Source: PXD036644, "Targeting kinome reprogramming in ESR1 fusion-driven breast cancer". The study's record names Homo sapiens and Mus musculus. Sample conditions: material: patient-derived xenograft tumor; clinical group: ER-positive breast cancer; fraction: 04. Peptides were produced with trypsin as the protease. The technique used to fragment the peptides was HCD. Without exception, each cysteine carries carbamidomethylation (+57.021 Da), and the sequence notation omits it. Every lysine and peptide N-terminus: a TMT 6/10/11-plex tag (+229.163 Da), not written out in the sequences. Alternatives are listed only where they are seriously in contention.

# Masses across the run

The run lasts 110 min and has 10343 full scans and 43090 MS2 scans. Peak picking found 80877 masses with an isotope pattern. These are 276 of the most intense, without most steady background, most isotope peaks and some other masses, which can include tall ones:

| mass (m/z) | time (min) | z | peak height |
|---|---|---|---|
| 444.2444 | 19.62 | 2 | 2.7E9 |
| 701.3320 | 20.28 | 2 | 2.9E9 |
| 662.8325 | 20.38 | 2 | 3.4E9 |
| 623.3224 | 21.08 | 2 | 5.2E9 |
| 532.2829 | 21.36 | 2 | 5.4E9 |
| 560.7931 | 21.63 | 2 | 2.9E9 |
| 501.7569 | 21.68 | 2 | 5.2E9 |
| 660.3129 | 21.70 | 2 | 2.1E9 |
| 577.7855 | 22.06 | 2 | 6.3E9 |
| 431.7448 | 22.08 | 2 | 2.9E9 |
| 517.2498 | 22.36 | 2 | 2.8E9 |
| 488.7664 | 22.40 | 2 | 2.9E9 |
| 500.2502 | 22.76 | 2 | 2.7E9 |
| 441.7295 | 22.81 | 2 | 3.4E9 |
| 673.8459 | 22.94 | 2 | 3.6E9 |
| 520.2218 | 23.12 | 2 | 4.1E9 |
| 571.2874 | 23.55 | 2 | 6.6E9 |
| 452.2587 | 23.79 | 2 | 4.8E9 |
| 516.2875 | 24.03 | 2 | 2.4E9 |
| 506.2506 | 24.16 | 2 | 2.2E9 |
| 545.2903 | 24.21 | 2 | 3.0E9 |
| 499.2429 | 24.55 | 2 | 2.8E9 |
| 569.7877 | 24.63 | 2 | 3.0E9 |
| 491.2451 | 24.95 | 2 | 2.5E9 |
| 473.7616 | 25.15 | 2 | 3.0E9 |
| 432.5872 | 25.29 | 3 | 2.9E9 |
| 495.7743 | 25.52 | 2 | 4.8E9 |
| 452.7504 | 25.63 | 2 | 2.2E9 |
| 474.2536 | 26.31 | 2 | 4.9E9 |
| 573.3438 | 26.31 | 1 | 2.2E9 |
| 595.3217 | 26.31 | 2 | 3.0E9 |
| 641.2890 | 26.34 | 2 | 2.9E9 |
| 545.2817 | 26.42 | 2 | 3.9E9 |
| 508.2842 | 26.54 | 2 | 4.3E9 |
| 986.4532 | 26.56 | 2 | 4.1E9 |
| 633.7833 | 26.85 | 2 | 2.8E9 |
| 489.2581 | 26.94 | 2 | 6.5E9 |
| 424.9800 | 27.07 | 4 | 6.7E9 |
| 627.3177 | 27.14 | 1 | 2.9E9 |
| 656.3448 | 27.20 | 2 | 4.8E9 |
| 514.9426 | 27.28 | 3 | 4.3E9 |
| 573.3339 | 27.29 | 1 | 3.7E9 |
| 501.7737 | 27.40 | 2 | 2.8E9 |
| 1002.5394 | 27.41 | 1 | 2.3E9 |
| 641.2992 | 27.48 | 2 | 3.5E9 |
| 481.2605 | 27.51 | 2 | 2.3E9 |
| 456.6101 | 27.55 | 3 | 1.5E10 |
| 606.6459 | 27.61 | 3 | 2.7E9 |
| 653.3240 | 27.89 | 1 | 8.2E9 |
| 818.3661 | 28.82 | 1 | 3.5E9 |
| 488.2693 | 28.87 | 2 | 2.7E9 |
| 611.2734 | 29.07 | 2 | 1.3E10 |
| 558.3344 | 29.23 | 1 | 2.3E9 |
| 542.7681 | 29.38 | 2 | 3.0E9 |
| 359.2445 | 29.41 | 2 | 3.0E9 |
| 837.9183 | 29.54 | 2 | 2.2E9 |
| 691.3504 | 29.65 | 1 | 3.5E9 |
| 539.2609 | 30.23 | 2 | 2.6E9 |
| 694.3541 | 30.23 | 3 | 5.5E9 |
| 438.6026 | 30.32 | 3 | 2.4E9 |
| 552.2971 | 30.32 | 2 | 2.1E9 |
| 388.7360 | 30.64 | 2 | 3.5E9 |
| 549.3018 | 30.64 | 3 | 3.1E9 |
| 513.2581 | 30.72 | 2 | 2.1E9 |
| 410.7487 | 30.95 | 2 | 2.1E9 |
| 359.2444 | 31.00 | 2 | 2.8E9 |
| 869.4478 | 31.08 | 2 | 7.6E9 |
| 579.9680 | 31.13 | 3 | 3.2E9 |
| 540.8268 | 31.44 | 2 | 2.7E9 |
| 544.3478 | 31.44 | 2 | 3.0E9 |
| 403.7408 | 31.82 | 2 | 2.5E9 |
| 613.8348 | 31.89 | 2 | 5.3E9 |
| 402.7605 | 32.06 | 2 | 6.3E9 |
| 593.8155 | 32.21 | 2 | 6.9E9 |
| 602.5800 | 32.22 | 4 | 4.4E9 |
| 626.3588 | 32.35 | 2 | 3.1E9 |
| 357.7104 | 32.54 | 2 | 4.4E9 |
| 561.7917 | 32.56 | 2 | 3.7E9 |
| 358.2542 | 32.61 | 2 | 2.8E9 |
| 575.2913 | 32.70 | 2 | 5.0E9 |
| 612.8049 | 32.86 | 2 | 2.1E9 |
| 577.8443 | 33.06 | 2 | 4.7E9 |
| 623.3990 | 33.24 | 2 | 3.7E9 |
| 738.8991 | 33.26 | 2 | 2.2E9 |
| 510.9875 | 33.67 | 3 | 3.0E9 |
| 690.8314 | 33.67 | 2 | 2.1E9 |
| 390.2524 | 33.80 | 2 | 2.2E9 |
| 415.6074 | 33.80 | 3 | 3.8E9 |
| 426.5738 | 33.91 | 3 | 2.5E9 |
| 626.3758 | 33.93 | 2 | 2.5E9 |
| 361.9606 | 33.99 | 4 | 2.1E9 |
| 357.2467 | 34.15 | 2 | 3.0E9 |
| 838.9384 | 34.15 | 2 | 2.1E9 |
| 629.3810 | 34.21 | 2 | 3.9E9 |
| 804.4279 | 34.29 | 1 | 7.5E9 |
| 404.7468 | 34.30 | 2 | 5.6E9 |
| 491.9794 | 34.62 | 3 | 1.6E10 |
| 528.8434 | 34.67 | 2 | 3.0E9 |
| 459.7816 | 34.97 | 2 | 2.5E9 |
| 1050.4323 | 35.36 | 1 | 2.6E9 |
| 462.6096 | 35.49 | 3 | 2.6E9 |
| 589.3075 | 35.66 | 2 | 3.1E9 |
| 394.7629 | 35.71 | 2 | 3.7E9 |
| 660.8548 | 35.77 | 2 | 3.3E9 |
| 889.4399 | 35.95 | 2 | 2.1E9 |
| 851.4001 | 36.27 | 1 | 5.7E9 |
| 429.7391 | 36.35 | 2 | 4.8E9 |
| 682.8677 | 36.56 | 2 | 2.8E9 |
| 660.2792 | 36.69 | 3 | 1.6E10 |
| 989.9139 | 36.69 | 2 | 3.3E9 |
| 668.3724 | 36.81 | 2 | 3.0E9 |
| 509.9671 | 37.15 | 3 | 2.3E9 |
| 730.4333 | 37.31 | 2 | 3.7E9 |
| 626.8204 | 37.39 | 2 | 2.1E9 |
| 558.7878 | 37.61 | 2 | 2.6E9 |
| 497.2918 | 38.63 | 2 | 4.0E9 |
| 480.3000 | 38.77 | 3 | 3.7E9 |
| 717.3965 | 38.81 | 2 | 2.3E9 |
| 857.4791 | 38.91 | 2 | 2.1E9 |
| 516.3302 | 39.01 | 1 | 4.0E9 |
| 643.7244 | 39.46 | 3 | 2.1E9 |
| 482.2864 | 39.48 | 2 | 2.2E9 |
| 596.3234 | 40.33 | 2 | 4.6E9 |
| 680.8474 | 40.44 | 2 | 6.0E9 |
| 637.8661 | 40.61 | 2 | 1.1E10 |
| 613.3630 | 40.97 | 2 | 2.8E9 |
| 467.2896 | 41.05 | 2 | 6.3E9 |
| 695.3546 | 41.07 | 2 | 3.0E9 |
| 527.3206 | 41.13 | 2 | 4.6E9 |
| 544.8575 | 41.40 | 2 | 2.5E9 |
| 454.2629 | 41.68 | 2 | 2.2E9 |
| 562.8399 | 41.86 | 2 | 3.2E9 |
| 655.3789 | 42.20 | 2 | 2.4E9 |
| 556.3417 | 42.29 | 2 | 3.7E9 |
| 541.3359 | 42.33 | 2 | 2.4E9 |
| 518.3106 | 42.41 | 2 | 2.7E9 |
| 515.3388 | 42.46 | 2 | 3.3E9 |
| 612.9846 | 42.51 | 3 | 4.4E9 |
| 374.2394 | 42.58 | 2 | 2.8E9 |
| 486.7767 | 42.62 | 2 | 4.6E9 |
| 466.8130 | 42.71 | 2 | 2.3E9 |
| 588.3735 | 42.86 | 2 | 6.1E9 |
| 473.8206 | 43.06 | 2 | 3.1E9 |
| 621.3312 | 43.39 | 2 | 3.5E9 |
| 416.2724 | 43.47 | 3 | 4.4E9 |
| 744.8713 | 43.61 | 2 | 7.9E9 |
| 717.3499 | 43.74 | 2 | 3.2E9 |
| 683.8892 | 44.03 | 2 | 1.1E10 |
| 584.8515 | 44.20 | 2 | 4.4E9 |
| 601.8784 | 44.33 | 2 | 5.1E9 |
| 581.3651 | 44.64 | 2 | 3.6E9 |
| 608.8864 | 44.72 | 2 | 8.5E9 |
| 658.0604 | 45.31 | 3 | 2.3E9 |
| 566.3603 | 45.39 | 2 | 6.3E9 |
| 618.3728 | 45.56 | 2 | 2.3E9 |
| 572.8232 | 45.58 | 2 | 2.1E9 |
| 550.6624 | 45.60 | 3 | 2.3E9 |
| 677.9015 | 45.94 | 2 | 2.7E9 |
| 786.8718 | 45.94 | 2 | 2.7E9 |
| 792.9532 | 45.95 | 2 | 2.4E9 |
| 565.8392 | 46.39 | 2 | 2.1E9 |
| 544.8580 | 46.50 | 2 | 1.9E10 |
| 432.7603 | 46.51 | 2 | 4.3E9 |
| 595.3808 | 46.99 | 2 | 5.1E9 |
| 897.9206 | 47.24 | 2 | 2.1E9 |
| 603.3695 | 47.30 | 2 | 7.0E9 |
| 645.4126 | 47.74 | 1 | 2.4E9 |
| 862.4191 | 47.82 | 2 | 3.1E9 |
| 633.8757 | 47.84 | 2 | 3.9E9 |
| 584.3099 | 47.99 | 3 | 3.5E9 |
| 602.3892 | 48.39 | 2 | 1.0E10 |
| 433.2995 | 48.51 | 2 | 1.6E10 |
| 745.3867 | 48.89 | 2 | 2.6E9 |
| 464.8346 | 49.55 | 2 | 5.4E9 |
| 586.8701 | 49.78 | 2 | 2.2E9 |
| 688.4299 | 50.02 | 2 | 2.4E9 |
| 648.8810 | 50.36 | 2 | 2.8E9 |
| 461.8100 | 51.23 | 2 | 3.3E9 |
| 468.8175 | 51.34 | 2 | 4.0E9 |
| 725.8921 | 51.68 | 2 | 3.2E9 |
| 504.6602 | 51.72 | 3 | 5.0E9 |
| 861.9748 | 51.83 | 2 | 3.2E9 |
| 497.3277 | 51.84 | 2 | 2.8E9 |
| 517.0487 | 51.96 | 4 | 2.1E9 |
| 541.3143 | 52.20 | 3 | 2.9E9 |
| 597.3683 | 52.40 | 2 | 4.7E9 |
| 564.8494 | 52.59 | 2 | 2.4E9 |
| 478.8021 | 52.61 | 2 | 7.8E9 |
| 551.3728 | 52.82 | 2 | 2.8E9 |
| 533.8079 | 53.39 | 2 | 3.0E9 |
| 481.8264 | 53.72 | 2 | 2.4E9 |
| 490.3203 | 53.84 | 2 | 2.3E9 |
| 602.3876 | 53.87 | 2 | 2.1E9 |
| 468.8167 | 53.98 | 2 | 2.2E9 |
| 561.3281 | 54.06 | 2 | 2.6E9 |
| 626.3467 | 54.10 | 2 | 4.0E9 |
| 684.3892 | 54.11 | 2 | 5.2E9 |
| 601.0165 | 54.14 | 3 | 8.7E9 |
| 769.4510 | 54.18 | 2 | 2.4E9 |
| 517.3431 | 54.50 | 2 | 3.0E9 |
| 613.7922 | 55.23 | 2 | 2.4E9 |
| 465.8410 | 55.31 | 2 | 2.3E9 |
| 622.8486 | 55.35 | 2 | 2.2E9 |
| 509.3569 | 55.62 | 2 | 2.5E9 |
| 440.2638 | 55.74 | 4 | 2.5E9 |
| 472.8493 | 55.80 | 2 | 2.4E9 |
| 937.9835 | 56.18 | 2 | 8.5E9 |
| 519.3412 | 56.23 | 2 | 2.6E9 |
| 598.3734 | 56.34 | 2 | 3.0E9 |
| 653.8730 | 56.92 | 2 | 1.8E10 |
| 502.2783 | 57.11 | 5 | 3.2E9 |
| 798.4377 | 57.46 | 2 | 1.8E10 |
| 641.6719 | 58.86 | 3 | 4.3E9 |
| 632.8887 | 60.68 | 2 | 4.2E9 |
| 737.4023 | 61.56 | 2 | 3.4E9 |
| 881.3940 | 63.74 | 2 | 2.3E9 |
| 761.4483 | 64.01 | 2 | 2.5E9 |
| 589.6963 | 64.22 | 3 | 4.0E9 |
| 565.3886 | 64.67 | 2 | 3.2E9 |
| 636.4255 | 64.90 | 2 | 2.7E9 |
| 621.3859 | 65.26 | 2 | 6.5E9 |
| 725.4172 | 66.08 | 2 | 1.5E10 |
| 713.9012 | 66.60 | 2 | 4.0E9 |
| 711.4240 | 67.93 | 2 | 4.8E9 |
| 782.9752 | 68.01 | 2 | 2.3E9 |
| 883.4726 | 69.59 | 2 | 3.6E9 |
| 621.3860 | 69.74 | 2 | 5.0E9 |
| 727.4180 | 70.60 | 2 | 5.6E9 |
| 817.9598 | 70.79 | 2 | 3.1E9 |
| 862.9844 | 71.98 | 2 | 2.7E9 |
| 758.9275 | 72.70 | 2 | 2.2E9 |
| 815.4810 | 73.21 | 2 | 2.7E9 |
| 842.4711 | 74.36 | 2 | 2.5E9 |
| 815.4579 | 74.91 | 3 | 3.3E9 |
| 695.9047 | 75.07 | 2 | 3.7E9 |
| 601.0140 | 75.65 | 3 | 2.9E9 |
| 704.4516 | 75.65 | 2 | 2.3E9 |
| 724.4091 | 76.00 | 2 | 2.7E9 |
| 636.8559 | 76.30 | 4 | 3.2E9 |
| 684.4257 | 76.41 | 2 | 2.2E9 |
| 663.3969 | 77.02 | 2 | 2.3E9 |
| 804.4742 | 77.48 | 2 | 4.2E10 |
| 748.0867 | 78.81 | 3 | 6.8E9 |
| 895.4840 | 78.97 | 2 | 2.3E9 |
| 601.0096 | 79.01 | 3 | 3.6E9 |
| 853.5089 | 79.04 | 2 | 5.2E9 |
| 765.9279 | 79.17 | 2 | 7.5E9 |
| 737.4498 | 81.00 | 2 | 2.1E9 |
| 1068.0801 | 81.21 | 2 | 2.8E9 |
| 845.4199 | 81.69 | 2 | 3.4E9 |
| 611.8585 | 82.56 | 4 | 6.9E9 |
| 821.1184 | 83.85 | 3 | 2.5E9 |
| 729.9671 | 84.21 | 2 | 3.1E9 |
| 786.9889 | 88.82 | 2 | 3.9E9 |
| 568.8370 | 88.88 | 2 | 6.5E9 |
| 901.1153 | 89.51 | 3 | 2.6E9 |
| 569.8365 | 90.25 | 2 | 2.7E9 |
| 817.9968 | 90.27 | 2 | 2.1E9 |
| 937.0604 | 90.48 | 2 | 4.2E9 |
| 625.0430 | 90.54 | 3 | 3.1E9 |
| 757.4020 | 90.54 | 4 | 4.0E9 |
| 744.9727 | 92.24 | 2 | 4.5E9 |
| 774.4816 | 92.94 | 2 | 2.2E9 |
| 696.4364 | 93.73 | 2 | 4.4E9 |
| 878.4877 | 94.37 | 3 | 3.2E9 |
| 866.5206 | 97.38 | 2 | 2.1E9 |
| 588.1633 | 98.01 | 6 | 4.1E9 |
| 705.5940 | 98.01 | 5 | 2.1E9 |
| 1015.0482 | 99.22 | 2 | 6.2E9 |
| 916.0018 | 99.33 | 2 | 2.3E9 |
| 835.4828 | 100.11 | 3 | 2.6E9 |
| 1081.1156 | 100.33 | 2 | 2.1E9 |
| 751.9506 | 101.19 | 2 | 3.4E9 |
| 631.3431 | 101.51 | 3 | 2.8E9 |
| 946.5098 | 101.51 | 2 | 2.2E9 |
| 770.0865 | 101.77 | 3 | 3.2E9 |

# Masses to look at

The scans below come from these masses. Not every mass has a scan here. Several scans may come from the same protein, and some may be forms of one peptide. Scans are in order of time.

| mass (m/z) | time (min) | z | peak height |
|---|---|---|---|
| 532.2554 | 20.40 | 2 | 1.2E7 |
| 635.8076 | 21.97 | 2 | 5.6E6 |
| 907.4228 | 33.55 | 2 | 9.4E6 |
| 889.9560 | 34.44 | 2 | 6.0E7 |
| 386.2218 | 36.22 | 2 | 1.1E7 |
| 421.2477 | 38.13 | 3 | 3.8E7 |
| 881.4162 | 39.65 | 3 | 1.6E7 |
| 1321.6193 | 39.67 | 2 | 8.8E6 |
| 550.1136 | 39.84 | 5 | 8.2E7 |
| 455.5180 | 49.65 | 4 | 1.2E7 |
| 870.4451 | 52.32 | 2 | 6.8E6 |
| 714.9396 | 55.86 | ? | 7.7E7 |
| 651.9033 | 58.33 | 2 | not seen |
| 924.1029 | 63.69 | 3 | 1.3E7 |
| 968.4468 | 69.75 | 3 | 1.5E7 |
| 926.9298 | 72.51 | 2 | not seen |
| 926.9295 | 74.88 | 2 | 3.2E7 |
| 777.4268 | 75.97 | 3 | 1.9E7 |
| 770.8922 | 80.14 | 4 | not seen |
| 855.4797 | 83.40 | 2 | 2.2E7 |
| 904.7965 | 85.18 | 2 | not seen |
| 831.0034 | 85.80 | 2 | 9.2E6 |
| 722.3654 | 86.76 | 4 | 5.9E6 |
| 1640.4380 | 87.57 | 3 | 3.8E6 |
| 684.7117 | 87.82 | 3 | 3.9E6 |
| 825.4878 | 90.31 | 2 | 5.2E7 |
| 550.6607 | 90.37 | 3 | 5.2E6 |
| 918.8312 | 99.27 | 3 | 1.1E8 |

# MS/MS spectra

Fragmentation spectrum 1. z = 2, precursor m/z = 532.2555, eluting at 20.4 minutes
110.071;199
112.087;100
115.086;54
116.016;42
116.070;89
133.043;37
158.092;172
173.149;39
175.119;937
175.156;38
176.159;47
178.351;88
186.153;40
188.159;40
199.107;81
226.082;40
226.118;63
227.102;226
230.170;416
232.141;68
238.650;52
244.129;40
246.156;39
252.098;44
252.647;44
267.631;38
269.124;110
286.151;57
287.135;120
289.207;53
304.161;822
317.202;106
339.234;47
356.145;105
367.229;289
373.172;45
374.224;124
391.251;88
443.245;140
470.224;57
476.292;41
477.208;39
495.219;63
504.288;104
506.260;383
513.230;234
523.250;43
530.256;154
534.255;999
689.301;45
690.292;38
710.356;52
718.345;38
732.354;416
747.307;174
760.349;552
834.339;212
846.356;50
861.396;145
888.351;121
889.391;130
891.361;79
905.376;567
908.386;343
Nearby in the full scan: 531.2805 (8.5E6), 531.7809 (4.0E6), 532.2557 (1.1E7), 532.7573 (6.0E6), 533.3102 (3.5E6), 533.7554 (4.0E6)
Annotation: 175.119 y1 +R; 304.161 y2 +E; 530.256 y4 +PE; 690.292 y5 +C; 747.307 y6 +G; 317.202 b1 +S; 374.224 b2 +G; 534.255 b3 +C; 760.349 b5 +PE; 889.391 b6 +E; 158.092 y1-17; 286.151 y2-18; 287.135 y2-17; 513.230 y4-17; 289.207 a1; 506.260 a3; 732.354 a5; 861.396 a6; 523.250 p-18^2; 199.107 PE-28 internal; 227.102 PE internal; 356.145 PEE internal; 112.087 immonium R-17; 133.043 immonium C(cam); 230.170 tag ion
Sequences that fit:
  SGCPEER (prob. 98%)
Source protein: Rab3 GTPase-activating protein catalytic subunit (Rab3gap1, Q80UJ7, Mus musculus)

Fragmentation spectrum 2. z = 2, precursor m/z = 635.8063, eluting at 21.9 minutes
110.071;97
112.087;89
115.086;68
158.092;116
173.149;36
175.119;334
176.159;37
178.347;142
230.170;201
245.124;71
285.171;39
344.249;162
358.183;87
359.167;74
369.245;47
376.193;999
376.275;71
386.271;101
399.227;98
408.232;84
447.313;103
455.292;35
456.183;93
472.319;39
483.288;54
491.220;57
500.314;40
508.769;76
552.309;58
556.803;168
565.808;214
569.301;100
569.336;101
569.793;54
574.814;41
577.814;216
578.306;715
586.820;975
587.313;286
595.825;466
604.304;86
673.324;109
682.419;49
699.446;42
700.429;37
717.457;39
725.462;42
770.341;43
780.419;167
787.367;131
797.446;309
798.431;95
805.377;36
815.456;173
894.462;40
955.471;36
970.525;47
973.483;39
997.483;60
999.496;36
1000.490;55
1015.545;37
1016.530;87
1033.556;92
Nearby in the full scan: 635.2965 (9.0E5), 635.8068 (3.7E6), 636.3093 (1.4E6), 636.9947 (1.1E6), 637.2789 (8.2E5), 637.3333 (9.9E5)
Annotation: none made
Sequences that fit: unknown

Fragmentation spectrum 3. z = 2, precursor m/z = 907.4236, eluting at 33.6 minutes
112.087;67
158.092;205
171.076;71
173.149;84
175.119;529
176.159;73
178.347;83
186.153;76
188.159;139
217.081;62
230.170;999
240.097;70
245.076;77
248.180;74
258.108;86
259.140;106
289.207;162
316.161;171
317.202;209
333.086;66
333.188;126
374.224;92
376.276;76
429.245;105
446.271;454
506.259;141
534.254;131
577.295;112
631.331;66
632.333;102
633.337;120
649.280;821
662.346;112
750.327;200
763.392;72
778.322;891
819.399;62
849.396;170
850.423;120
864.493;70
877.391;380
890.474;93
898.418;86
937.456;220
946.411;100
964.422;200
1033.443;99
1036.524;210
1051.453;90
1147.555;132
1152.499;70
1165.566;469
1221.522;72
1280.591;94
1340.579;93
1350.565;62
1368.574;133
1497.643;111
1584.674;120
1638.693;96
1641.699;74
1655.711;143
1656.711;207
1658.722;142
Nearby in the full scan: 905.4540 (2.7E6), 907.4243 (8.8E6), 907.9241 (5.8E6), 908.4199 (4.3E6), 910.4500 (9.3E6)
Annotation: 175.119 y1 +R; 333.188 y3 +GT; 446.271 y4 +I; 662.346 y6 +SE; 763.392 y7 +T; 850.423 y8 +S; 937.456 y9 +S; 1036.524 y10 +V; 1165.566 y11 +E; 1280.591 y12 +D; 1497.643 y14 +GC; 317.202 b1 +S; 374.224 b2 +G; 534.254 b3 +C; 649.280 b4 +D; 778.322 b5 +E; 877.391 b6 +V; 964.422 b7 +S; 1051.453 b8 +S; 1152.499 b9 +T; 1368.574 b11 +SE; 158.092 y1-17; 259.140 y2-17; 316.161 y3-17; 429.245 y4-17; 1147.555 y11-18; 946.411 b7-18; 1033.443 b8-18; 1221.522 b10-18; 1350.565 b11-18; 289.207 a1; 506.259 a3; 750.327 a5; 849.396 a6; 1340.579 a11; 898.418 p-18^2; 217.081 SE internal; 245.076 DE internal; 333.086 GCD internal; 112.087 immonium R-17; 230.170 tag ion
Sequences that fit:
  SGCDEVSSTSEIGTR (prob. 50%)
  SGCDEVSSTSELGTR (prob. 50%)
Leucine and isoleucine cannot be told apart here.
Source protein: Zinc finger protein 106 (ZNF106, Q9H2Y7, Homo sapiens)

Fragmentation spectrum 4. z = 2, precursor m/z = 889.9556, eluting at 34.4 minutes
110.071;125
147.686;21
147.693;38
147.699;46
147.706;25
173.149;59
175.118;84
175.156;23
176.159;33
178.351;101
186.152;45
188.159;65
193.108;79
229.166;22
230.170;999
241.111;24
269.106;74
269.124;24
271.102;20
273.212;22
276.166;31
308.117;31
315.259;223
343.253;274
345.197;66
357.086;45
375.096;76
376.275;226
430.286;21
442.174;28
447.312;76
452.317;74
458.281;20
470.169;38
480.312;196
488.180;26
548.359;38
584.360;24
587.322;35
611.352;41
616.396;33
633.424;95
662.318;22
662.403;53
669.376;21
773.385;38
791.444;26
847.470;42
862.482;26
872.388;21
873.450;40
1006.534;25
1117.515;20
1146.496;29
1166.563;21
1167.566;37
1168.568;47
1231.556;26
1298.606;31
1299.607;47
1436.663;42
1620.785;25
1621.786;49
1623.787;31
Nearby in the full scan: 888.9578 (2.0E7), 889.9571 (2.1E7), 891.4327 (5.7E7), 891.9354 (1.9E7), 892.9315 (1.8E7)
Annotation: 376.275 y1 +K; 633.424 y3 +TR; 1006.534 y6 +EED; 345.197 b1 +D; 458.281 b2 +L; 587.322 b3 +E; 773.385 b5 +AD; 1146.496 b8 +EED; 616.396 y3-17; 430.286 a2; 230.170 tag ion
Sequences that fit:
  DLEADEEDTRK (prob. 90%)
Source protein: Eukaryotic translation initiation factor 2 subunit 2 (EIF2S2, P20042, Homo sapiens)
Another precursor seems to contribute: IHMGSCAENTAK [z=2] - 447.312 y2; 480.312 b2; 548.359 y3; 611.352 b3; 662.403 y4; 791.444 y5; 862.482 y6; 1166.563 y9

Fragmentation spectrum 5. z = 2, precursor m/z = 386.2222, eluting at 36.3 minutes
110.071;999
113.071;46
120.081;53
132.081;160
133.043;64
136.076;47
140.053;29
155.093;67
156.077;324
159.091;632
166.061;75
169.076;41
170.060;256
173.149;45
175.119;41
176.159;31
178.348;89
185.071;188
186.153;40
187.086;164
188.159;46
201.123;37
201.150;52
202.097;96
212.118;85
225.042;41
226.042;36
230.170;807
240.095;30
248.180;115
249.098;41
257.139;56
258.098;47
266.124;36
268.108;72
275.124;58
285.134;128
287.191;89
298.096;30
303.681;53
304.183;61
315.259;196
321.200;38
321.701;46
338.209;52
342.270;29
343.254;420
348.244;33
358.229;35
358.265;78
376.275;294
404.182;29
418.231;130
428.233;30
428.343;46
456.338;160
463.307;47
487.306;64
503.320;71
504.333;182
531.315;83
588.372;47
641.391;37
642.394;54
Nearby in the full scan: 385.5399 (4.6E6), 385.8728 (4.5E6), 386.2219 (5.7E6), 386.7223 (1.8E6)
Annotation: none made
Sequences that fit: unidentified

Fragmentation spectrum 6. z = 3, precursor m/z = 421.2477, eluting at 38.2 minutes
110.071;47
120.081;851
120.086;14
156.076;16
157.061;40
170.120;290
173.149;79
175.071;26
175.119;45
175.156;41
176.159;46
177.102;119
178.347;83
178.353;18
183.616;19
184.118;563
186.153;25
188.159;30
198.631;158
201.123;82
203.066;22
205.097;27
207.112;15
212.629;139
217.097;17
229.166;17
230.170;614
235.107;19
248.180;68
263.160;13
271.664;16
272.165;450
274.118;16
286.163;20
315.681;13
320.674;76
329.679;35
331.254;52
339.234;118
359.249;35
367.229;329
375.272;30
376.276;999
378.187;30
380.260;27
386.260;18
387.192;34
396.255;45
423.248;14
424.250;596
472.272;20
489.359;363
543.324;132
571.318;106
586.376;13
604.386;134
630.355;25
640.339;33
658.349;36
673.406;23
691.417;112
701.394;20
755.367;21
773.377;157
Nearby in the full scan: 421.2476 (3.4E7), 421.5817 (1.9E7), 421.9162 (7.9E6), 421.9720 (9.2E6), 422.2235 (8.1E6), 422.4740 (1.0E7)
Annotation: 376.276 y1 +K; 489.359 y2 +I; 604.386 y3 +D; 691.417 y4 +S; 367.229 b1 +H; 184.118 b1^2; 424.250 b2 +G; 212.629 b2^2; 571.318 b3 +F; 286.163 b3^2; 658.349 b4 +S; 329.679 b4^2; 773.377 b5 +D; 387.192 b5^2; 359.249 y1-17; 586.376 y3-18; 673.406 y4-18; 640.339 b4-18; 320.674 b4-18^2; 755.367 b5-18; 378.187 b5-18^2; 339.234 a1; 396.255 a2; 543.324 a3; 630.355 a4; 175.071 SD-28 internal; 177.102 GF-28 internal; 203.066 SD internal; 205.097 GF internal; 207.112 FS-28 internal; 217.097 FS-18 internal; 235.107 FS internal; 110.071 immonium H; 120.081 immonium F; 230.170 tag ion
Sequences that fit:
  HGFSDIK (prob. 99%)
Source protein: Integrator complex subunit 9 (INTS9, Q9NV88, Homo sapiens)

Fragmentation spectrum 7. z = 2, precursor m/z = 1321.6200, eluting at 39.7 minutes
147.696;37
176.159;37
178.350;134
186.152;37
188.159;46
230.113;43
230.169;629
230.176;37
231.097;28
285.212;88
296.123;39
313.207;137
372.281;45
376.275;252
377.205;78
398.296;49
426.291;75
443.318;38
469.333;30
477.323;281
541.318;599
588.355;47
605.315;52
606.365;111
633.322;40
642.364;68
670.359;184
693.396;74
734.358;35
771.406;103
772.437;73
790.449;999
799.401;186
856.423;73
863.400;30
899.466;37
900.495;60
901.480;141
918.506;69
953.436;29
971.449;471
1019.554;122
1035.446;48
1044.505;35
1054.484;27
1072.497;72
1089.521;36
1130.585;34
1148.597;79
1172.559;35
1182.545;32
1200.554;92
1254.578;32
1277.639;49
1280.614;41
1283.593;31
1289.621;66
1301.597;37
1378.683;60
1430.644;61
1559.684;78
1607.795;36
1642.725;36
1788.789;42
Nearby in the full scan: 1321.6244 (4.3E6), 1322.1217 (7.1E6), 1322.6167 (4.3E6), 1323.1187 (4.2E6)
Annotation: 376.275 y1 +K; 477.323 y2 +T; 606.365 y3 +E; 693.396 y4 +S; 790.449 y5 +P; 918.506 y6 +Q; 1019.554 y7 +T; 1148.597 y8 +E; 1277.639 y9 +E; 1378.683 y10 +T; 1607.795 y12 +TQ; 377.205 b1 +M(ox); 605.315 b3 +LD; 734.358 b4 +E; 863.400 b5 +E; 1035.446 b7 +GD; 588.355 y3-18; 772.437 y5-18; 900.495 y6-18; 901.480 y6-17; 1130.585 y8-18; 426.291 b2-64; 541.318 b3-64; 670.359 b4-64; 799.401 b5-64; 856.423 b6-64; 971.449 b7-64; 1072.497 b8-64; 1200.554 b9-64; 1301.597 b10-64; 1430.644 b11-64; 1559.684 b12-64; 1788.789 b14-64; 1289.621 p-64^2; 230.113 TQ internal; 231.097 TE internal; 230.169 tag ion
Sequences that fit:
  M(ox)LDEEGDTQTEETQPSETK (prob. 99%)
Source protein: Eukaryotic translation initiation factor 2 subunit 2 (EIF2S2, P20042, Homo sapiens)

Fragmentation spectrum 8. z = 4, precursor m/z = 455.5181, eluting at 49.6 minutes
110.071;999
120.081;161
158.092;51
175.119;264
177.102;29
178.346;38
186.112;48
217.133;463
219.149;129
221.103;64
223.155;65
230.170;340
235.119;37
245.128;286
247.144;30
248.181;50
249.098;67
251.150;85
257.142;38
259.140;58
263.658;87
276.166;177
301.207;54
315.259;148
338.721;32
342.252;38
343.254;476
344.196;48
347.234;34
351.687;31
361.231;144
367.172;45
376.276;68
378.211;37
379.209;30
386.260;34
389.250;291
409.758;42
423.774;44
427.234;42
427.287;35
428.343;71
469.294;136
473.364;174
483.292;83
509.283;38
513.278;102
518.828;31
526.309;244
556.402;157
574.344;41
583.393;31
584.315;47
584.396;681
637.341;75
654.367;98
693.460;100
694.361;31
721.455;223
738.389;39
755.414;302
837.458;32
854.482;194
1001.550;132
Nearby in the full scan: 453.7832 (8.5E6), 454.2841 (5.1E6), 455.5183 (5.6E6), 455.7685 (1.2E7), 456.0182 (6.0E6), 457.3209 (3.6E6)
Annotation: 175.119 y1 +R; 276.166 y2 +T; 389.250 y3 +L; 526.309 y4 +H; 263.658 y4^2; 654.367 y5 +Q; 755.414 y6 +T; 378.211 y6^2; 854.482 y7 +V; 1001.550 y8 +F; 343.254 b1 +L; 584.396 b3 +LQ; 721.455 b4 +H; 361.231 b4^2; 409.758 b5^2 +P; 483.292 b6^2 +F; 158.092 y1-17; 259.140 y2-17; 509.283 y4-17; 637.341 y5-17; 738.389 y6-17; 837.458 y7-17; 574.344 b8-18^2; 315.259 a1; 428.343 a2; 556.402 a3; 693.460 a4; 217.133 PF-28 internal; 219.149 FV-28 internal; 223.155 HL-28 internal; 235.119 HP internal; 245.128 PF internal; 247.144 FV internal; 251.150 HL internal; 344.196 PFV internal; 367.172 TQH internal; 379.209 LQH internal; 110.071 immonium H; 120.081 immonium F; 230.170 tag ion
Sequences that fit:
  LLQHPFVTQHLTR (prob. 99%)
Source protein: Mitogen-activated protein kinase kinase kinase kinase 3 (MAP4K3, Q8IVH8, Homo sapiens)

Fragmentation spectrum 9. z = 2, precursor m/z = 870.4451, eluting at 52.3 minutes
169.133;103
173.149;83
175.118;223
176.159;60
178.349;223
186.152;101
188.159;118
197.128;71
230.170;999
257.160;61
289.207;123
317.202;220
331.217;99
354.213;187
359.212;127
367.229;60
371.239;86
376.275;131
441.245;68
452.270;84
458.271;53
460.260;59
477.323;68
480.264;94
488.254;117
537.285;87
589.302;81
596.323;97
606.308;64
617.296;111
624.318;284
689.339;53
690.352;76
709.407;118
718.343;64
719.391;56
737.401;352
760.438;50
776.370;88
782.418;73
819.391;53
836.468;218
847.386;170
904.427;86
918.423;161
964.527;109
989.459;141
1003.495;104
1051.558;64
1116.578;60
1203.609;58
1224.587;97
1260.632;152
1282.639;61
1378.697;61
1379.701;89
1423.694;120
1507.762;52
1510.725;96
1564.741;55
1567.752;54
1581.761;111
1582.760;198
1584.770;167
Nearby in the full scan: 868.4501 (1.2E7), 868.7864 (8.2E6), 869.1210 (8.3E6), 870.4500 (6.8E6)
Annotation: 175.118 y1 +R; 371.239 y3 +PV; 458.271 y4 +S; 689.339 y6 +AC; 776.370 y7 +S; 904.427 y8 +Q; 1003.495 y9 +V; 1116.578 y10 +L; 1203.609 y11 +S; 1260.632 y12 +G; 1423.694 y13 +Y; 317.202 b1 +S; 480.264 b2 +Y; 537.285 b3 +G; 624.318 b4 +S; 737.401 b5 +L; 836.468 b6 +V; 964.527 b7 +Q; 1051.558 b8 +S; 257.160 y2-17; 354.213 y3-17; 441.245 y4-17; 606.308 b4-18; 719.391 b5-18; 289.207 a1; 452.270 a2; 596.323 a4; 709.407 a5; 169.133 PV-28 internal; 197.128 PV internal; 230.170 tag ion
Sequences that fit:
  SYGSLVQSACSPVR (prob. 99%)
Source protein: LysM and putative peptidoglycan-binding domain-containing protein 1 (LYSMD1, Q96S90, Homo sapiens)

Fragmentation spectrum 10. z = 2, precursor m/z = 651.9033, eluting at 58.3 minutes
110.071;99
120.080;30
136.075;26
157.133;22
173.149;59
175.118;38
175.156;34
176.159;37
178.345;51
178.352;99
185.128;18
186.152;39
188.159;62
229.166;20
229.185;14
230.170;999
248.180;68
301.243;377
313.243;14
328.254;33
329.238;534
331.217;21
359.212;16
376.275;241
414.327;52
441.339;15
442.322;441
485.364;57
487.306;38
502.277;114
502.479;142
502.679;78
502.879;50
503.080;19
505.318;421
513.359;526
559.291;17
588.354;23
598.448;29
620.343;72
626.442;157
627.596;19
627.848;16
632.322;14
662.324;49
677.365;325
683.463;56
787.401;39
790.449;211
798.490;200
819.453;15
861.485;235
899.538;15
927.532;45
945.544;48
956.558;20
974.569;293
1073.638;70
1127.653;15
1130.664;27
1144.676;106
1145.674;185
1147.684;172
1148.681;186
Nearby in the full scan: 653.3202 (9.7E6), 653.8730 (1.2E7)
Annotation: 376.275 y1 +K; 505.318 y2 +E; 620.343 y3 +D; 677.365 y4 +G; 790.449 y5 +I; 861.485 y6 +A; 974.569 y7 +L; 329.238 b1 +V; 442.322 b2 +L; 513.359 b3 +A; 626.442 b4 +I; 683.463 b5 +G; 798.490 b6 +D; 927.532 b7 +E; 487.306 y2-18; 956.558 y7-18; 301.243 a1; 414.327 a2; 485.364 a3; 598.448 a4; 899.538 a7; 157.133 LA-28 internal; 185.128 LA internal; 230.170 tag ion
Sequences that fit:
  VLAIGDEK (prob. 99%)
Source protein: General transcription factor 3C polypeptide 1 (GTF3C1, Q12789, Homo sapiens)

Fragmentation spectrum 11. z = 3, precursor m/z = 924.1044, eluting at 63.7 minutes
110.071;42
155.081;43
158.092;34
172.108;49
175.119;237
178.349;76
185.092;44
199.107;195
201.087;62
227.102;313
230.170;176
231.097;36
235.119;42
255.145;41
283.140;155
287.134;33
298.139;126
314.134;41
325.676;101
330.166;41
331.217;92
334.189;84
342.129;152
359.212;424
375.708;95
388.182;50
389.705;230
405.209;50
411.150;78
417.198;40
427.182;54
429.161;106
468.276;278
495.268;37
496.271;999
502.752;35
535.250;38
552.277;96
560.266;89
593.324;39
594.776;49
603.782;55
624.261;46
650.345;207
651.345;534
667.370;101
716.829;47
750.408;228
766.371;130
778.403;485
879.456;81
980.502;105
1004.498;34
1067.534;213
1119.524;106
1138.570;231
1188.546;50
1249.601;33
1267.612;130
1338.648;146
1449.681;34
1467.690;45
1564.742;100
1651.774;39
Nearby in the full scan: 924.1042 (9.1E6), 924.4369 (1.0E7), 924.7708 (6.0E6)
Annotation: 175.119 y1 +R; 405.209 y3 +TE; 552.277 y4 +F; 651.345 y5 +V; 766.371 y6 +D; 879.456 y7 +L; 980.502 y8 +T; 1067.534 y9 +S; 1138.570 y10 +A; 1267.612 y11 +E; 1338.648 y12 +A; 1467.690 y13 +E; 1564.742 y14 +P; 1651.774 y15 +S; 359.212 b1 +E; 496.271 b2 +H; 593.324 b3 +P; 650.345 b4 +G; 325.676 b4^2; 778.403 b5 +Q; 389.705 b5^2; 1004.498 b7 +PE; 502.752 b7^2; 1119.524 b8 +D; 560.266 b8^2; 603.782 b9^2 +S; 716.829 b11^2 +PE; 158.092 y1-17; 287.134 y2-17; 388.182 y3-17; 535.250 y4-17; 1249.601 y11-18; 1449.681 y13-18; 1188.546 b9-18; 594.776 b9-18^2; 331.217 a1; 468.276 a2; 750.408 a5; 155.081 PG internal; 185.092 SP internal; 199.107 PE-28 internal; 201.087 EA internal; 227.102 PE internal; 231.097 TE internal; 235.119 HP internal; 283.140 PGQ internal; 298.139 PEA internal; 314.134 SPE internal; 330.166 TLD internal; 342.129 PED internal; 417.198 STLD internal; 427.182 PEAE internal; 429.161 PEDS internal; 624.261 PGQPED internal; 110.071 immonium H; 230.170 tag ion
Sequences that fit:
  EHPGQPEDSPEAEASTLDVFTER (prob. 99%)
Source protein: Phosphofurin acidic cluster sorting protein 2 (PACS2, Q86VP3, Homo sapiens)

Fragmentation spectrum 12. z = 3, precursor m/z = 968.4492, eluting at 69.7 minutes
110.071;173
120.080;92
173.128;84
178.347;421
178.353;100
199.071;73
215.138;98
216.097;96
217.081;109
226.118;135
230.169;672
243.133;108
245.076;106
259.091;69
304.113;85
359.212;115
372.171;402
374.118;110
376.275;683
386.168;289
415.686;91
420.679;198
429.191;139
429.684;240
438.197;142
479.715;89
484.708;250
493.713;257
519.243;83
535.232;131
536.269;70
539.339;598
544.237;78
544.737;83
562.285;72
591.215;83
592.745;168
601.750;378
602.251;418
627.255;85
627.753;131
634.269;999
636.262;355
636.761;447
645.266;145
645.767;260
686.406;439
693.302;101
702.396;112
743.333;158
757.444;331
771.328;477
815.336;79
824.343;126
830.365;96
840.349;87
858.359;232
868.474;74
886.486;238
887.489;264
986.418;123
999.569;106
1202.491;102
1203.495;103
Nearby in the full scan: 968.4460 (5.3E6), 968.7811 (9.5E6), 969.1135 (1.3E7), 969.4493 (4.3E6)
Annotation: 376.275 y1 +K; 539.339 y2 +Y; 686.406 y3 +F; 757.444 y4 +A; 886.486 y5 +E; 999.569 y6 +I; 359.212 b1 +E; 519.243 b2 +C; 634.269 b3 +D; 771.328 b4 +H; 386.168 b4^2; 858.359 b5 +S; 429.684 b5^2; 986.418 b6 +Q; 493.713 b6^2; 544.237 b7^2 +T; 1202.491 b8 +D; 601.750 b8^2; 645.266 b9^2 +S; 868.474 y5-18; 840.349 b5-18; 420.679 b5-18^2; 484.708 b6-18^2; 535.232 b7-18^2; 592.745 b8-18^2; 636.262 b9-18^2; 693.302 b10-17^2; 815.336 b12-17^2; 743.333 a4; 830.365 a5; 199.071 TD-18 internal; 215.138 LE-28 internal; 216.097 SQ internal; 217.081 TD internal; 243.133 LE internal; 245.076 ED internal; 259.091 EE internal; 304.113 TDS internal; 374.118 EDE internal; 110.071 immonium H; 120.080 immonium F; 230.169 tag ion; 544.737 b7^2+i; 602.251 b8^2+i; 636.761 b9-18^2+i; 887.489 y5+i; 1203.495 b8+i
Sequences that fit:
  ECDHSQTDSLEDEEIEAFYK (prob. 99%)
Source protein: 1-phosphatidylinositol 4,5-bisphosphate phosphodiesterase delta-1 (PLCD1, P51178, Homo sapiens)

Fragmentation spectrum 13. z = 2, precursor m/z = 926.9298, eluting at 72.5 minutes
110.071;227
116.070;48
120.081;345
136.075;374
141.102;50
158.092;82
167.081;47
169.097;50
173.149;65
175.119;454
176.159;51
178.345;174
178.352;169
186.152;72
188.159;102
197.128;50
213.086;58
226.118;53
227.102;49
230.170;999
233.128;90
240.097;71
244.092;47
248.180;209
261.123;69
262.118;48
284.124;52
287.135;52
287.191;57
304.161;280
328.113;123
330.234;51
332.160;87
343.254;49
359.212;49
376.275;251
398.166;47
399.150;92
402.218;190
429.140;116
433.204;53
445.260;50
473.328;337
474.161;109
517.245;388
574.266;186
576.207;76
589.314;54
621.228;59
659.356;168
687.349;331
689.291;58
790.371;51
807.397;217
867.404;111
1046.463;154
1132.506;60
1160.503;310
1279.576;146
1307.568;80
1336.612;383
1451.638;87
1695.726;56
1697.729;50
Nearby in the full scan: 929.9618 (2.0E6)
Annotation: 175.119 y1 +R; 304.161 y2 +E; 433.204 y3 +E; 807.397 y6 +NFI; 1336.612 y11; 1451.638 y12 +D; 287.191 b1 +G; 402.218 b2 +D; 517.245 b3 +D; 574.266 b4 +G; 687.349 b5 +I; 1046.463 b8 +FDD(-h2o); 1160.503 b9 +N; 1307.568 b10 +F; 158.092 y1-17; 287.135 y2-17; 790.371 y6-17; 659.356 a5; 1132.506 a9; 1279.576 a10; 262.118 NF internal; 474.161 FDD(-h2o)N internal; 120.081 immonium F; 230.170 tag ion
Sequences that fit:
  GDDGIFDD(-h2o)NFIEER (prob. 45%)
  GDDGIFD(-h2o)DNFIEER (prob. 45%)
Too few site-determining ions to place the modification firmly.
Source protein: Sorting nexin-3 (SNX3, O60493, Homo sapiens)

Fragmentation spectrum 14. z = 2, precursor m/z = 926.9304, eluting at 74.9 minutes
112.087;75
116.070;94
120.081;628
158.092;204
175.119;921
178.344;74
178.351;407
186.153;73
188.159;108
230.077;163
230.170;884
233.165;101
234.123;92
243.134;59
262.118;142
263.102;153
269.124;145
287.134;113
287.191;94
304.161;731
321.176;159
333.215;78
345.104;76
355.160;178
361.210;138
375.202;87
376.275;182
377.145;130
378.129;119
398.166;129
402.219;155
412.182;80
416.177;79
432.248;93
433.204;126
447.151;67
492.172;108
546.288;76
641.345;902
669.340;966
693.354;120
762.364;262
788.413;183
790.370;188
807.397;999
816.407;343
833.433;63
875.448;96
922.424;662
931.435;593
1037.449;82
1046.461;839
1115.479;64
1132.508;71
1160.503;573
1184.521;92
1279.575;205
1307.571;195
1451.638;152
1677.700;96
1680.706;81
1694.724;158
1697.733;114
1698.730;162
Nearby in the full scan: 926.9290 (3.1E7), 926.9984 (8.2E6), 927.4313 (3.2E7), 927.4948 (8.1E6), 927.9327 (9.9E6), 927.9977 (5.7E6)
Annotation: 175.119 y1 +R; 304.161 y2 +E; 433.204 y3 +E; 546.288 y4 +I; 693.354 y5 +F; 807.397 y6 +N; 922.424 y7 +D; 1037.449 y8 +D; 1184.521 y9 +F; 1451.638 y12 +D(-h2o)GI; 287.191 b1 +G; 402.219 b2 +D; 669.340 b5 +D(-h2o)GI; 816.407 b6 +F; 931.435 b7 +D; 1046.461 b8 +D; 1160.503 b9 +N; 1307.571 b10 +F; 158.092 y1-17; 287.134 y2-17; 416.177 y3-17; 790.370 y6-17; 641.345 a5; 788.413 a6; 1132.508 a9; 1279.575 a10; 230.077 DN internal; 234.123 NF-28 internal; 243.134 IE internal; 262.118 NF internal; 263.102 FD internal; 345.104 DDN internal; 375.202 NFI internal; 377.145 DNF internal; 378.129 FDD internal; 492.172 FDDN internal; 112.087 immonium R-17; 120.081 immonium F; 230.170 tag ion
Sequences that fit:
  GDD(-h2o)GIFDDNFIEER (prob. 85%)
  another sequence or form (prob. 15%)
Source protein: Sorting nexin-3 (SNX3, O60493, Homo sapiens)

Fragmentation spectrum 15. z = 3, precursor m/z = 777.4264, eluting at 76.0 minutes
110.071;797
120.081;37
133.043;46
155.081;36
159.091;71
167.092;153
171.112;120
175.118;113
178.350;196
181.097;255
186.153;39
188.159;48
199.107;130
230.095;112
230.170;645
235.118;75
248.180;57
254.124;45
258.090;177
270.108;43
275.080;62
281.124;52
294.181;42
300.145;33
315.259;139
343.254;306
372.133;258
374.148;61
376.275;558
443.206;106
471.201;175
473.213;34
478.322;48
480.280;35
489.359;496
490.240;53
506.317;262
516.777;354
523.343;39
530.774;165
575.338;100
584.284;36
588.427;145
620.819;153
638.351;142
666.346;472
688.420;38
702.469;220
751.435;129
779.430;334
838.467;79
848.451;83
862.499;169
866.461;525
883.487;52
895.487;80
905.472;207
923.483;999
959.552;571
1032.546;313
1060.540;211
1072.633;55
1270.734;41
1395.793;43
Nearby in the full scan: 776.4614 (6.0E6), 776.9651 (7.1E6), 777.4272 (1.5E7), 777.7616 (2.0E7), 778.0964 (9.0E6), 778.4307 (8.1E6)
Annotation: 376.275 y1 +K; 489.359 y2 +L; 588.427 y3 +V; 702.469 y4 +N; 862.499 y5 +C; 959.552 y6 +P; 480.280 y6^2; 1072.633 y7 +L; 1270.734 y9 +PT; 343.254 b1 +L; 506.317 b2 +Y; 666.346 b3 +C; 779.430 b4 +L; 866.461 b5 +S; 923.483 b6 +G; 1060.540 b7 +H; 530.774 b7^2; 848.451 b5-18; 905.472 b6-18; 620.819 b9-18^2; 315.259 a1; 478.322 a2; 638.351 a3; 751.435 a4; 838.467 a5; 895.487 a6; 1032.546 a7; 171.112 PT-28 internal; 181.097 PT-18 internal; 199.107 PT internal; 230.095 PC-28 internal; 235.118 HP internal; 258.090 PC internal; 275.080 CN internal; 372.133 PCN internal; 374.148 CNV internal; 471.201 PCNV internal; 584.284 PCNVL internal; 110.071 immonium H; 133.043 immonium C(cam); 230.170 tag ion
Sequences that fit:
  LYCLSGHPTLPCNVLK (prob. 99%)
Source protein: Integrator complex subunit 9 (INTS9, Q9NV88, Homo sapiens)

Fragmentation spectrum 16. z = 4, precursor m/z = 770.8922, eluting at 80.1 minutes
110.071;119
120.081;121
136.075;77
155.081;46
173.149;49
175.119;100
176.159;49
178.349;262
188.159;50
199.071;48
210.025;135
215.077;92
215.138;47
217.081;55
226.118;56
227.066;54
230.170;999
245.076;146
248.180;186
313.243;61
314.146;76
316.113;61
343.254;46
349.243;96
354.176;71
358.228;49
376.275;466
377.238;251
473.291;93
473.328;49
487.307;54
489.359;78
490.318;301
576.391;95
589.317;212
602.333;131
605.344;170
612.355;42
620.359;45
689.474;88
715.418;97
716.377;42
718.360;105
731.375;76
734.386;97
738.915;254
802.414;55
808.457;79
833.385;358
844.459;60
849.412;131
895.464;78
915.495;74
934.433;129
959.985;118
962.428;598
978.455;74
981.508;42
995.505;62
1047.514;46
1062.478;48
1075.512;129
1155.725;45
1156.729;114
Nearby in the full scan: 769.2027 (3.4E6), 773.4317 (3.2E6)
Annotation: 376.275 y1 +K; 490.318 y2 +N; 605.344 y3 +D; 734.386 y4 +E; 849.412 y5 +D; 978.455 y6 +E; 377.238 b1 +F; 589.317 b3 +PD; 718.360 b4 +E; 833.385 b5 +D; 962.428 b6 +E; 1075.512 b7 +I; 895.464 b11^2; 959.985 b12^2 +E; 995.505 b13^2 +A; 473.291 y2-17; 716.377 y4-18; 349.243 a1; 934.433 a6; 1047.514 a7; 217.081 DE-28 internal; 227.066 DE-18 internal; 245.076 DE internal; 316.113 DEA internal; 487.307 EK internal; 602.333 EKD internal; 715.418 LEKD internal; 731.375 EKDE internal; 120.081 immonium F; 230.170 tag ion
Sequences that fit:
  FPDEDEILEKDEALEDEDNK (prob. 99%)
Source protein: Eukaryotic translation initiation factor 2 subunit 2 (EIF2S2, P20042, Homo sapiens)

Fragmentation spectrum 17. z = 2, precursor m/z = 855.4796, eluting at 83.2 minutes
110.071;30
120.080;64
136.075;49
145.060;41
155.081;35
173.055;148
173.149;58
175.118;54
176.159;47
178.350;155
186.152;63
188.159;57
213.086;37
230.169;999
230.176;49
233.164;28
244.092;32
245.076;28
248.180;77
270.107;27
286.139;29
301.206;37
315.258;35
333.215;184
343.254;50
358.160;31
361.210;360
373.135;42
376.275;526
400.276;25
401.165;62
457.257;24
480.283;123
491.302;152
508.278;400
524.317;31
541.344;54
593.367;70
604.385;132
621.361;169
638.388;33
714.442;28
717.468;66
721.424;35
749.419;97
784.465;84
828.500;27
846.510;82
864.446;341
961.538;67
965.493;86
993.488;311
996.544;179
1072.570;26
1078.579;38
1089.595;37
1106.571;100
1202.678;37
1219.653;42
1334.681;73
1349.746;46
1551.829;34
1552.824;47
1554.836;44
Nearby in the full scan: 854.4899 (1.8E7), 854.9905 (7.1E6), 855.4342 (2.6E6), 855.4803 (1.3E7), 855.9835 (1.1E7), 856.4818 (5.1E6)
Annotation: 376.275 y1 +K; 491.302 y2 +D; 604.385 y3 +I; 717.468 y4 +I; 846.510 y5 +E; 961.538 y6 +D; 1089.595 y7 +Q; 1202.678 y8 +L; 1349.746 y9 +F; 361.210 b1 +M; 508.278 b2 +F; 621.361 b3 +L; 749.419 b4 +Q; 864.446 b5 +D; 993.488 b6 +E; 1106.571 b7 +I; 1219.653 b8 +I; 1334.681 b9 +D; 828.500 y5-18; 1072.570 y7-17; 333.215 a1; 480.283 a2; 593.367 a3; 721.424 a4; 965.493 a6; 1078.579 a7; 244.092 QD internal; 245.076 DE internal; 358.160 DEI internal; 373.135 QDE internal; 120.080 immonium F; 230.169 tag ion
Sequences that fit:
  MFLQDEIIDK (prob. 99%)
Source protein: Sorting nexin-3 (SNX3, O60493, Homo sapiens)

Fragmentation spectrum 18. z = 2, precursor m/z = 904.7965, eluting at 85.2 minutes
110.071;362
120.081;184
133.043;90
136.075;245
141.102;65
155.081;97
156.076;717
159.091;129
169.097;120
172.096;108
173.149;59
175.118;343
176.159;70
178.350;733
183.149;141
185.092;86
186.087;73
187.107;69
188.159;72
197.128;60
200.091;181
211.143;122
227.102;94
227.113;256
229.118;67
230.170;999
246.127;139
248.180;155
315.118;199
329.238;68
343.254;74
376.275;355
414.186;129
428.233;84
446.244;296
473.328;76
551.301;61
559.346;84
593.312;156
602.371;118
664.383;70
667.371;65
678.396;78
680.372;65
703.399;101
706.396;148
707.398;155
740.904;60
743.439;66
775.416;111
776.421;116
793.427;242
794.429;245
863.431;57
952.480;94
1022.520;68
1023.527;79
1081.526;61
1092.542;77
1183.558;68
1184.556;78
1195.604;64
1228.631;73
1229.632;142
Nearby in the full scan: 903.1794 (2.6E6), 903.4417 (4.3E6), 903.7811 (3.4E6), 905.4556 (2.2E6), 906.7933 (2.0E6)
Annotation: none made
Sequences that fit: unassigned

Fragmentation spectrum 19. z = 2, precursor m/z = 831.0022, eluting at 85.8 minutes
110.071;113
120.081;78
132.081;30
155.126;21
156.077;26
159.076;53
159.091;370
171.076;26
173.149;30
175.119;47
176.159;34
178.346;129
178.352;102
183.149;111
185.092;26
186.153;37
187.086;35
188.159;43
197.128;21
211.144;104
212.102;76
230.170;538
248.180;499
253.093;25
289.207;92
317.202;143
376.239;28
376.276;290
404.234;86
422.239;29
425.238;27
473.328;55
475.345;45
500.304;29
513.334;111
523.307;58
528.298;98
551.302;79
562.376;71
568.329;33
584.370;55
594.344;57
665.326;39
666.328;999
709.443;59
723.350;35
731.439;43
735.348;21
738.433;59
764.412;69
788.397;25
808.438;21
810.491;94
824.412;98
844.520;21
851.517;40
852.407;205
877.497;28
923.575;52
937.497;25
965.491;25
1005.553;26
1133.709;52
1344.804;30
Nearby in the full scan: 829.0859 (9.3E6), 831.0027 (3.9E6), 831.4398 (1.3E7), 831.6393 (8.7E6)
Annotation: 376.276 y1 +K; 475.345 y2 +V; 562.376 y3 +S; 709.443 y4 +F; 810.491 y5 +T; 923.575 y6 +L; 1133.709 y8 +PL; 1344.804 y10 +PN; 317.202 b1 +S; 528.298 b3 +PN; 738.433 b5 +PL; 851.517 b6 +L; 289.207 a1; 500.304 a3; 422.239 PNPL internal; 120.081 immonium F; 230.170 tag ion
Sequences that fit:
  SPNPLLTFSVK (prob. 99%)
Source protein: Pleckstrin homology-like domain family B member 2 (PHLDB2, Q86SQ0, Homo sapiens)

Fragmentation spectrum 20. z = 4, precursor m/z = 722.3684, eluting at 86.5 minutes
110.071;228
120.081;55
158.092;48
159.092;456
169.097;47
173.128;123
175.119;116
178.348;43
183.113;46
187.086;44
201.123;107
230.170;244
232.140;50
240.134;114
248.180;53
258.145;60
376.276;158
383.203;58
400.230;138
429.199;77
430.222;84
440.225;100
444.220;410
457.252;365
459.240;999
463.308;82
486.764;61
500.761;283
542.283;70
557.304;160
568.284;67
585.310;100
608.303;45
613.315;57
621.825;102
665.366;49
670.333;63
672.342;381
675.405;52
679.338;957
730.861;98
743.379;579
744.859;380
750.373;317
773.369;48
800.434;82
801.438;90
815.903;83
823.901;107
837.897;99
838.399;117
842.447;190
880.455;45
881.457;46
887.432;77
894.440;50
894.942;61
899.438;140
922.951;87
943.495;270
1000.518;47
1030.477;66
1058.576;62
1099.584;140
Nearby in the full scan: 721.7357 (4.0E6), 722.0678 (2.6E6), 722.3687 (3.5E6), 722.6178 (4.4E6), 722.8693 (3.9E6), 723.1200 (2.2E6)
Annotation: 175.119 y1 +R; 232.140 y2 +G; 400.230 y4 +PA; 457.252 y5 +G; 585.310 y6 +Q; 672.342 y7 +S; 743.379 y8 +A; 842.447 y9 +V; 943.495 y10 +T; 1099.584 y12 +GV; 459.240 b2 +ND; 613.315 b4 +PG; 750.373 b5 +H; 887.432 b6 +H; 444.220 b6^2; 1000.518 b7 +I; 500.761 b7^2; 557.304 b8^2 +I; 621.825 b9^2 +E; 679.338 b10^2 +D; 744.859 b11^2 +M; 837.897 b12^2 +W; 894.440 b13^2 +L; 922.951 b14^2 +G; 158.092 y1-17; 383.203 y4-17; 440.225 y5-17; 568.284 y6-17; 670.333 b10-18^2; 169.097 PA internal; 173.128 VT-28 internal; 183.113 VT-18 internal; 201.123 VT internal; 240.134 GVT-18 internal; 258.145 GVT internal; 429.199 PGHH internal; 542.283 PGHHI internal; 110.071 immonium H; 159.092 immonium W; 230.170 tag ion; 838.399 b12^2+i; 894.942 b13^2+i
Sequences that fit:
  NDPGHHIIEDMWLGVTVASQGPAGR (prob. 99%)
Source protein: Integrin alpha-3 (ITGA3, P26006, Homo sapiens)

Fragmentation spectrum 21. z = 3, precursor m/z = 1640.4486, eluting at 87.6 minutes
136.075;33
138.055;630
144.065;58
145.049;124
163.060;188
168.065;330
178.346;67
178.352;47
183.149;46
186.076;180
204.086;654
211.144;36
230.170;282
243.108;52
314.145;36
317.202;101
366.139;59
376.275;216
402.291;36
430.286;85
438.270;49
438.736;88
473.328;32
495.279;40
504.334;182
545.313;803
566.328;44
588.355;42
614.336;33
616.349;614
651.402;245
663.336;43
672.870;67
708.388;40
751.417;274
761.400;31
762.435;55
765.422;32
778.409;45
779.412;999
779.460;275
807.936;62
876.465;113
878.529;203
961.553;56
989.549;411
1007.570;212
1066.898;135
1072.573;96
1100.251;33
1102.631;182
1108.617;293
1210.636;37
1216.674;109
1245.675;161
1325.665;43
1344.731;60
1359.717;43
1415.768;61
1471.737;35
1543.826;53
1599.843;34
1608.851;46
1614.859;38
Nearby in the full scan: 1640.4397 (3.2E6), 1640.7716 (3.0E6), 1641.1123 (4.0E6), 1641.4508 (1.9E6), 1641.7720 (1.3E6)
Annotation: none made
Sequences that fit: not identified

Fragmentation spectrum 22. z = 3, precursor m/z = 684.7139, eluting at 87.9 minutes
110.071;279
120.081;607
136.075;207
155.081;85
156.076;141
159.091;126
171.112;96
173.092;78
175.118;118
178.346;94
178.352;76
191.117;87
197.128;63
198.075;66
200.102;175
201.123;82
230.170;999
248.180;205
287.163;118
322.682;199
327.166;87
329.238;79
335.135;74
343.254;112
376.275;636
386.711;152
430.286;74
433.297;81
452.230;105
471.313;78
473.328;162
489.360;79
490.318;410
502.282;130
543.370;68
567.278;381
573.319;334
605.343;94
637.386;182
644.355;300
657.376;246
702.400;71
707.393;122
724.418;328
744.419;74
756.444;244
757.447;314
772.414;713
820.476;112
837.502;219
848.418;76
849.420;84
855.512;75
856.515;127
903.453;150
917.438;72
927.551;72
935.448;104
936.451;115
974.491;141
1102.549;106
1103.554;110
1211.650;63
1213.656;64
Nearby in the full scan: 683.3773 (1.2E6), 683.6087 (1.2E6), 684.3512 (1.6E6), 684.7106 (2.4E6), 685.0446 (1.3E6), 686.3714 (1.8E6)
Annotation: 376.275 y1 +K; 490.318 y2 +N; 637.386 y3 +F; 724.418 y4 +S; 837.502 y5 +L; 502.282 b3 +GNT; 573.319 b4 +A; 644.355 b5 +A; 772.414 b6 +Q; 903.453 b7 +M; 974.491 b8 +A; 1102.549 b9 +Q; 707.393 y4-17; 820.476 y5-17; 744.419 a6; 120.081 immonium F; 230.170 tag ion; 1103.554 b9+i
Sequences that fit:
  GNTAAQMAQILSFNK (prob. 99%)
Source protein: Serpin B6 (SERPINB6, P35237, Homo sapiens)

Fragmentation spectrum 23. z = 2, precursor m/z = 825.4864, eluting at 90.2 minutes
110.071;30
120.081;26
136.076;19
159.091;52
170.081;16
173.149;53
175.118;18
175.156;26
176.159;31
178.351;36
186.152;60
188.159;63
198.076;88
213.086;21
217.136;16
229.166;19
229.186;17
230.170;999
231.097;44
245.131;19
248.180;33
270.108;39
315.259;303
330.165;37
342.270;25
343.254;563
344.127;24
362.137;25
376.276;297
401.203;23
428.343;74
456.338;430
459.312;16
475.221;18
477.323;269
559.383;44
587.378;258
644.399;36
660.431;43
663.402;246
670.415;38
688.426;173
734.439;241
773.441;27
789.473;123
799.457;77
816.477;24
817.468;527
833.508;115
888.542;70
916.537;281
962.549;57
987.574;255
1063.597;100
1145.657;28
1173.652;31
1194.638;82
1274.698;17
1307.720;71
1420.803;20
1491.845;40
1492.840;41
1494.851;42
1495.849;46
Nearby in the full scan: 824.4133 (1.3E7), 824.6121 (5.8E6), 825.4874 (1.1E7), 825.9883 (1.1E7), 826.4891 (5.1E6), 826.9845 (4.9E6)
Annotation: 376.276 y1 +K; 477.323 y2 +T; 663.402 y3 +W; 734.439 y4 +A; 833.508 y5 +V; 962.549 y6 +E; 1063.597 y7 +T; 1194.638 y8 +M; 1307.720 y9 +L; 343.254 b1 +L; 456.338 b2 +L; 587.378 b3 +M; 688.426 b4 +T; 817.468 b5 +E; 916.537 b6 +V; 987.574 b7 +A; 1173.652 b8 +W; 1274.698 b9 +T; 459.312 y2-18; 670.415 b4-18; 799.457 b5-18; 315.259 a1; 428.343 a2; 559.383 a3; 660.431 a4; 789.473 a5; 888.542 a6; 1145.657 a8; 816.477 p-18^2; 213.086 TE-18 internal; 217.136 LM-28 internal; 231.097 TE internal; 245.131 LM internal; 330.165 TEV internal; 344.127 MTE-18 internal; 362.137 MTE internal; 401.203 TEVA internal; 475.221 LMTE internal; 159.091 immonium W; 230.170 tag ion
Sequences that fit:
  LLMTEVAWTK (prob. 99%)
Source protein: Insulin-degrading enzyme (Ide, Q9JHR7, Mus musculus)

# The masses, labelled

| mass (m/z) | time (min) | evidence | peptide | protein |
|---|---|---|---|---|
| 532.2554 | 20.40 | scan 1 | SGCPEER | Rab3gap1 |
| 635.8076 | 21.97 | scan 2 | unknown | - |
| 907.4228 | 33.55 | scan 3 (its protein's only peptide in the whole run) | SGCDEVSSTSEIGTR (I or L uncertain) | ZNF106 (rests on one peptide) |
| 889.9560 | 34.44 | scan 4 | DLEADEEDTRK | EIF2S2 |
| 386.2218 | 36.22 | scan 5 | unknown | - |
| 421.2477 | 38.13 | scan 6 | HGFSDIK | INTS9 |
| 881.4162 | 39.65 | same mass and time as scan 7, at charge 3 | M(ox)LDEEGDTQTEETQPSETK | EIF2S2 |
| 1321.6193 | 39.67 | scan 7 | M(ox)LDEEGDTQTEETQPSETK | EIF2S2 |
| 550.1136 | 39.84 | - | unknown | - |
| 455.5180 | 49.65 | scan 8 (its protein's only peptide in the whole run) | LLQHPFVTQHLTR | MAP4K3 (rests on one peptide) |
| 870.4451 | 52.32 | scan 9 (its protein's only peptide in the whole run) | SYGSLVQSACSPVR | LYSMD1 (rests on one peptide) |
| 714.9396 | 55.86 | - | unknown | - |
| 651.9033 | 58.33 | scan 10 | VLAIGDEK | GTF3C1 |
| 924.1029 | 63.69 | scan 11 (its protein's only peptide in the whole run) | EHPGQPEDSPEAEASTLDVFTER | PACS2 (rests on one peptide) |
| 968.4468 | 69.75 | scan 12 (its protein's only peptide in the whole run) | ECDHSQTDSLEDEEIEAFYK | PLCD1 (rests on one peptide) |
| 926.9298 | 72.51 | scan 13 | GDDGIFDD(-h2o)NFIEER (site uncertain) | SNX3 |
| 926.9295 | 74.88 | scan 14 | GDD(-h2o)GIFDDNFIEER | SNX3 |
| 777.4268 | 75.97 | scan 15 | LYCLSGHPTLPCNVLK | INTS9 |
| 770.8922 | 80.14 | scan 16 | FPDEDEILEKDEALEDEDNK | EIF2S2 |
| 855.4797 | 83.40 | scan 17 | MFLQDEIIDK | SNX3 |
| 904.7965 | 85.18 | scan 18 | unknown | - |
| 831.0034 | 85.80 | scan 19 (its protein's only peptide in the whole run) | SPNPLLTFSVK | PHLDB2 (rests on one peptide) |
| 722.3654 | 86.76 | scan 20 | NDPGHHIIEDMWLGVTVASQGPAGR | ITGA3 |
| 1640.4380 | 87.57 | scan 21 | unknown | - |
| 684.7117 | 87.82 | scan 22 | GNTAAQMAQILSFNK | SERPINB6 |
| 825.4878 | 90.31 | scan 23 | LLMTEVAWTK | Ide |
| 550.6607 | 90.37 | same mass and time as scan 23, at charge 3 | LLMTEVAWTK | Ide |
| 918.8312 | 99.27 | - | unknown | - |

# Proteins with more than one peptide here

- Scans 4, 7 and 16: 3 peptides of Eukaryotic translation initiation factor 2 subunit 2 (EIF2S2, P20042, Homo sapiens). These scans cover residues 24-42, 53-63 and 133-152 of its 333 residues.
- Scans 6 and 15: 2 peptides of Integrator complex subunit 9 (INTS9, Q9NV88, Homo sapiens). These scans cover residues 3-18 and 601-607 of its 658 residues.
- Scans 13, 14 and 17: 2 peptides of Sorting nexin-3 (SNX3, O60493, Homo sapiens). These scans cover residues 105-118 and 143-152 of its 162 residues.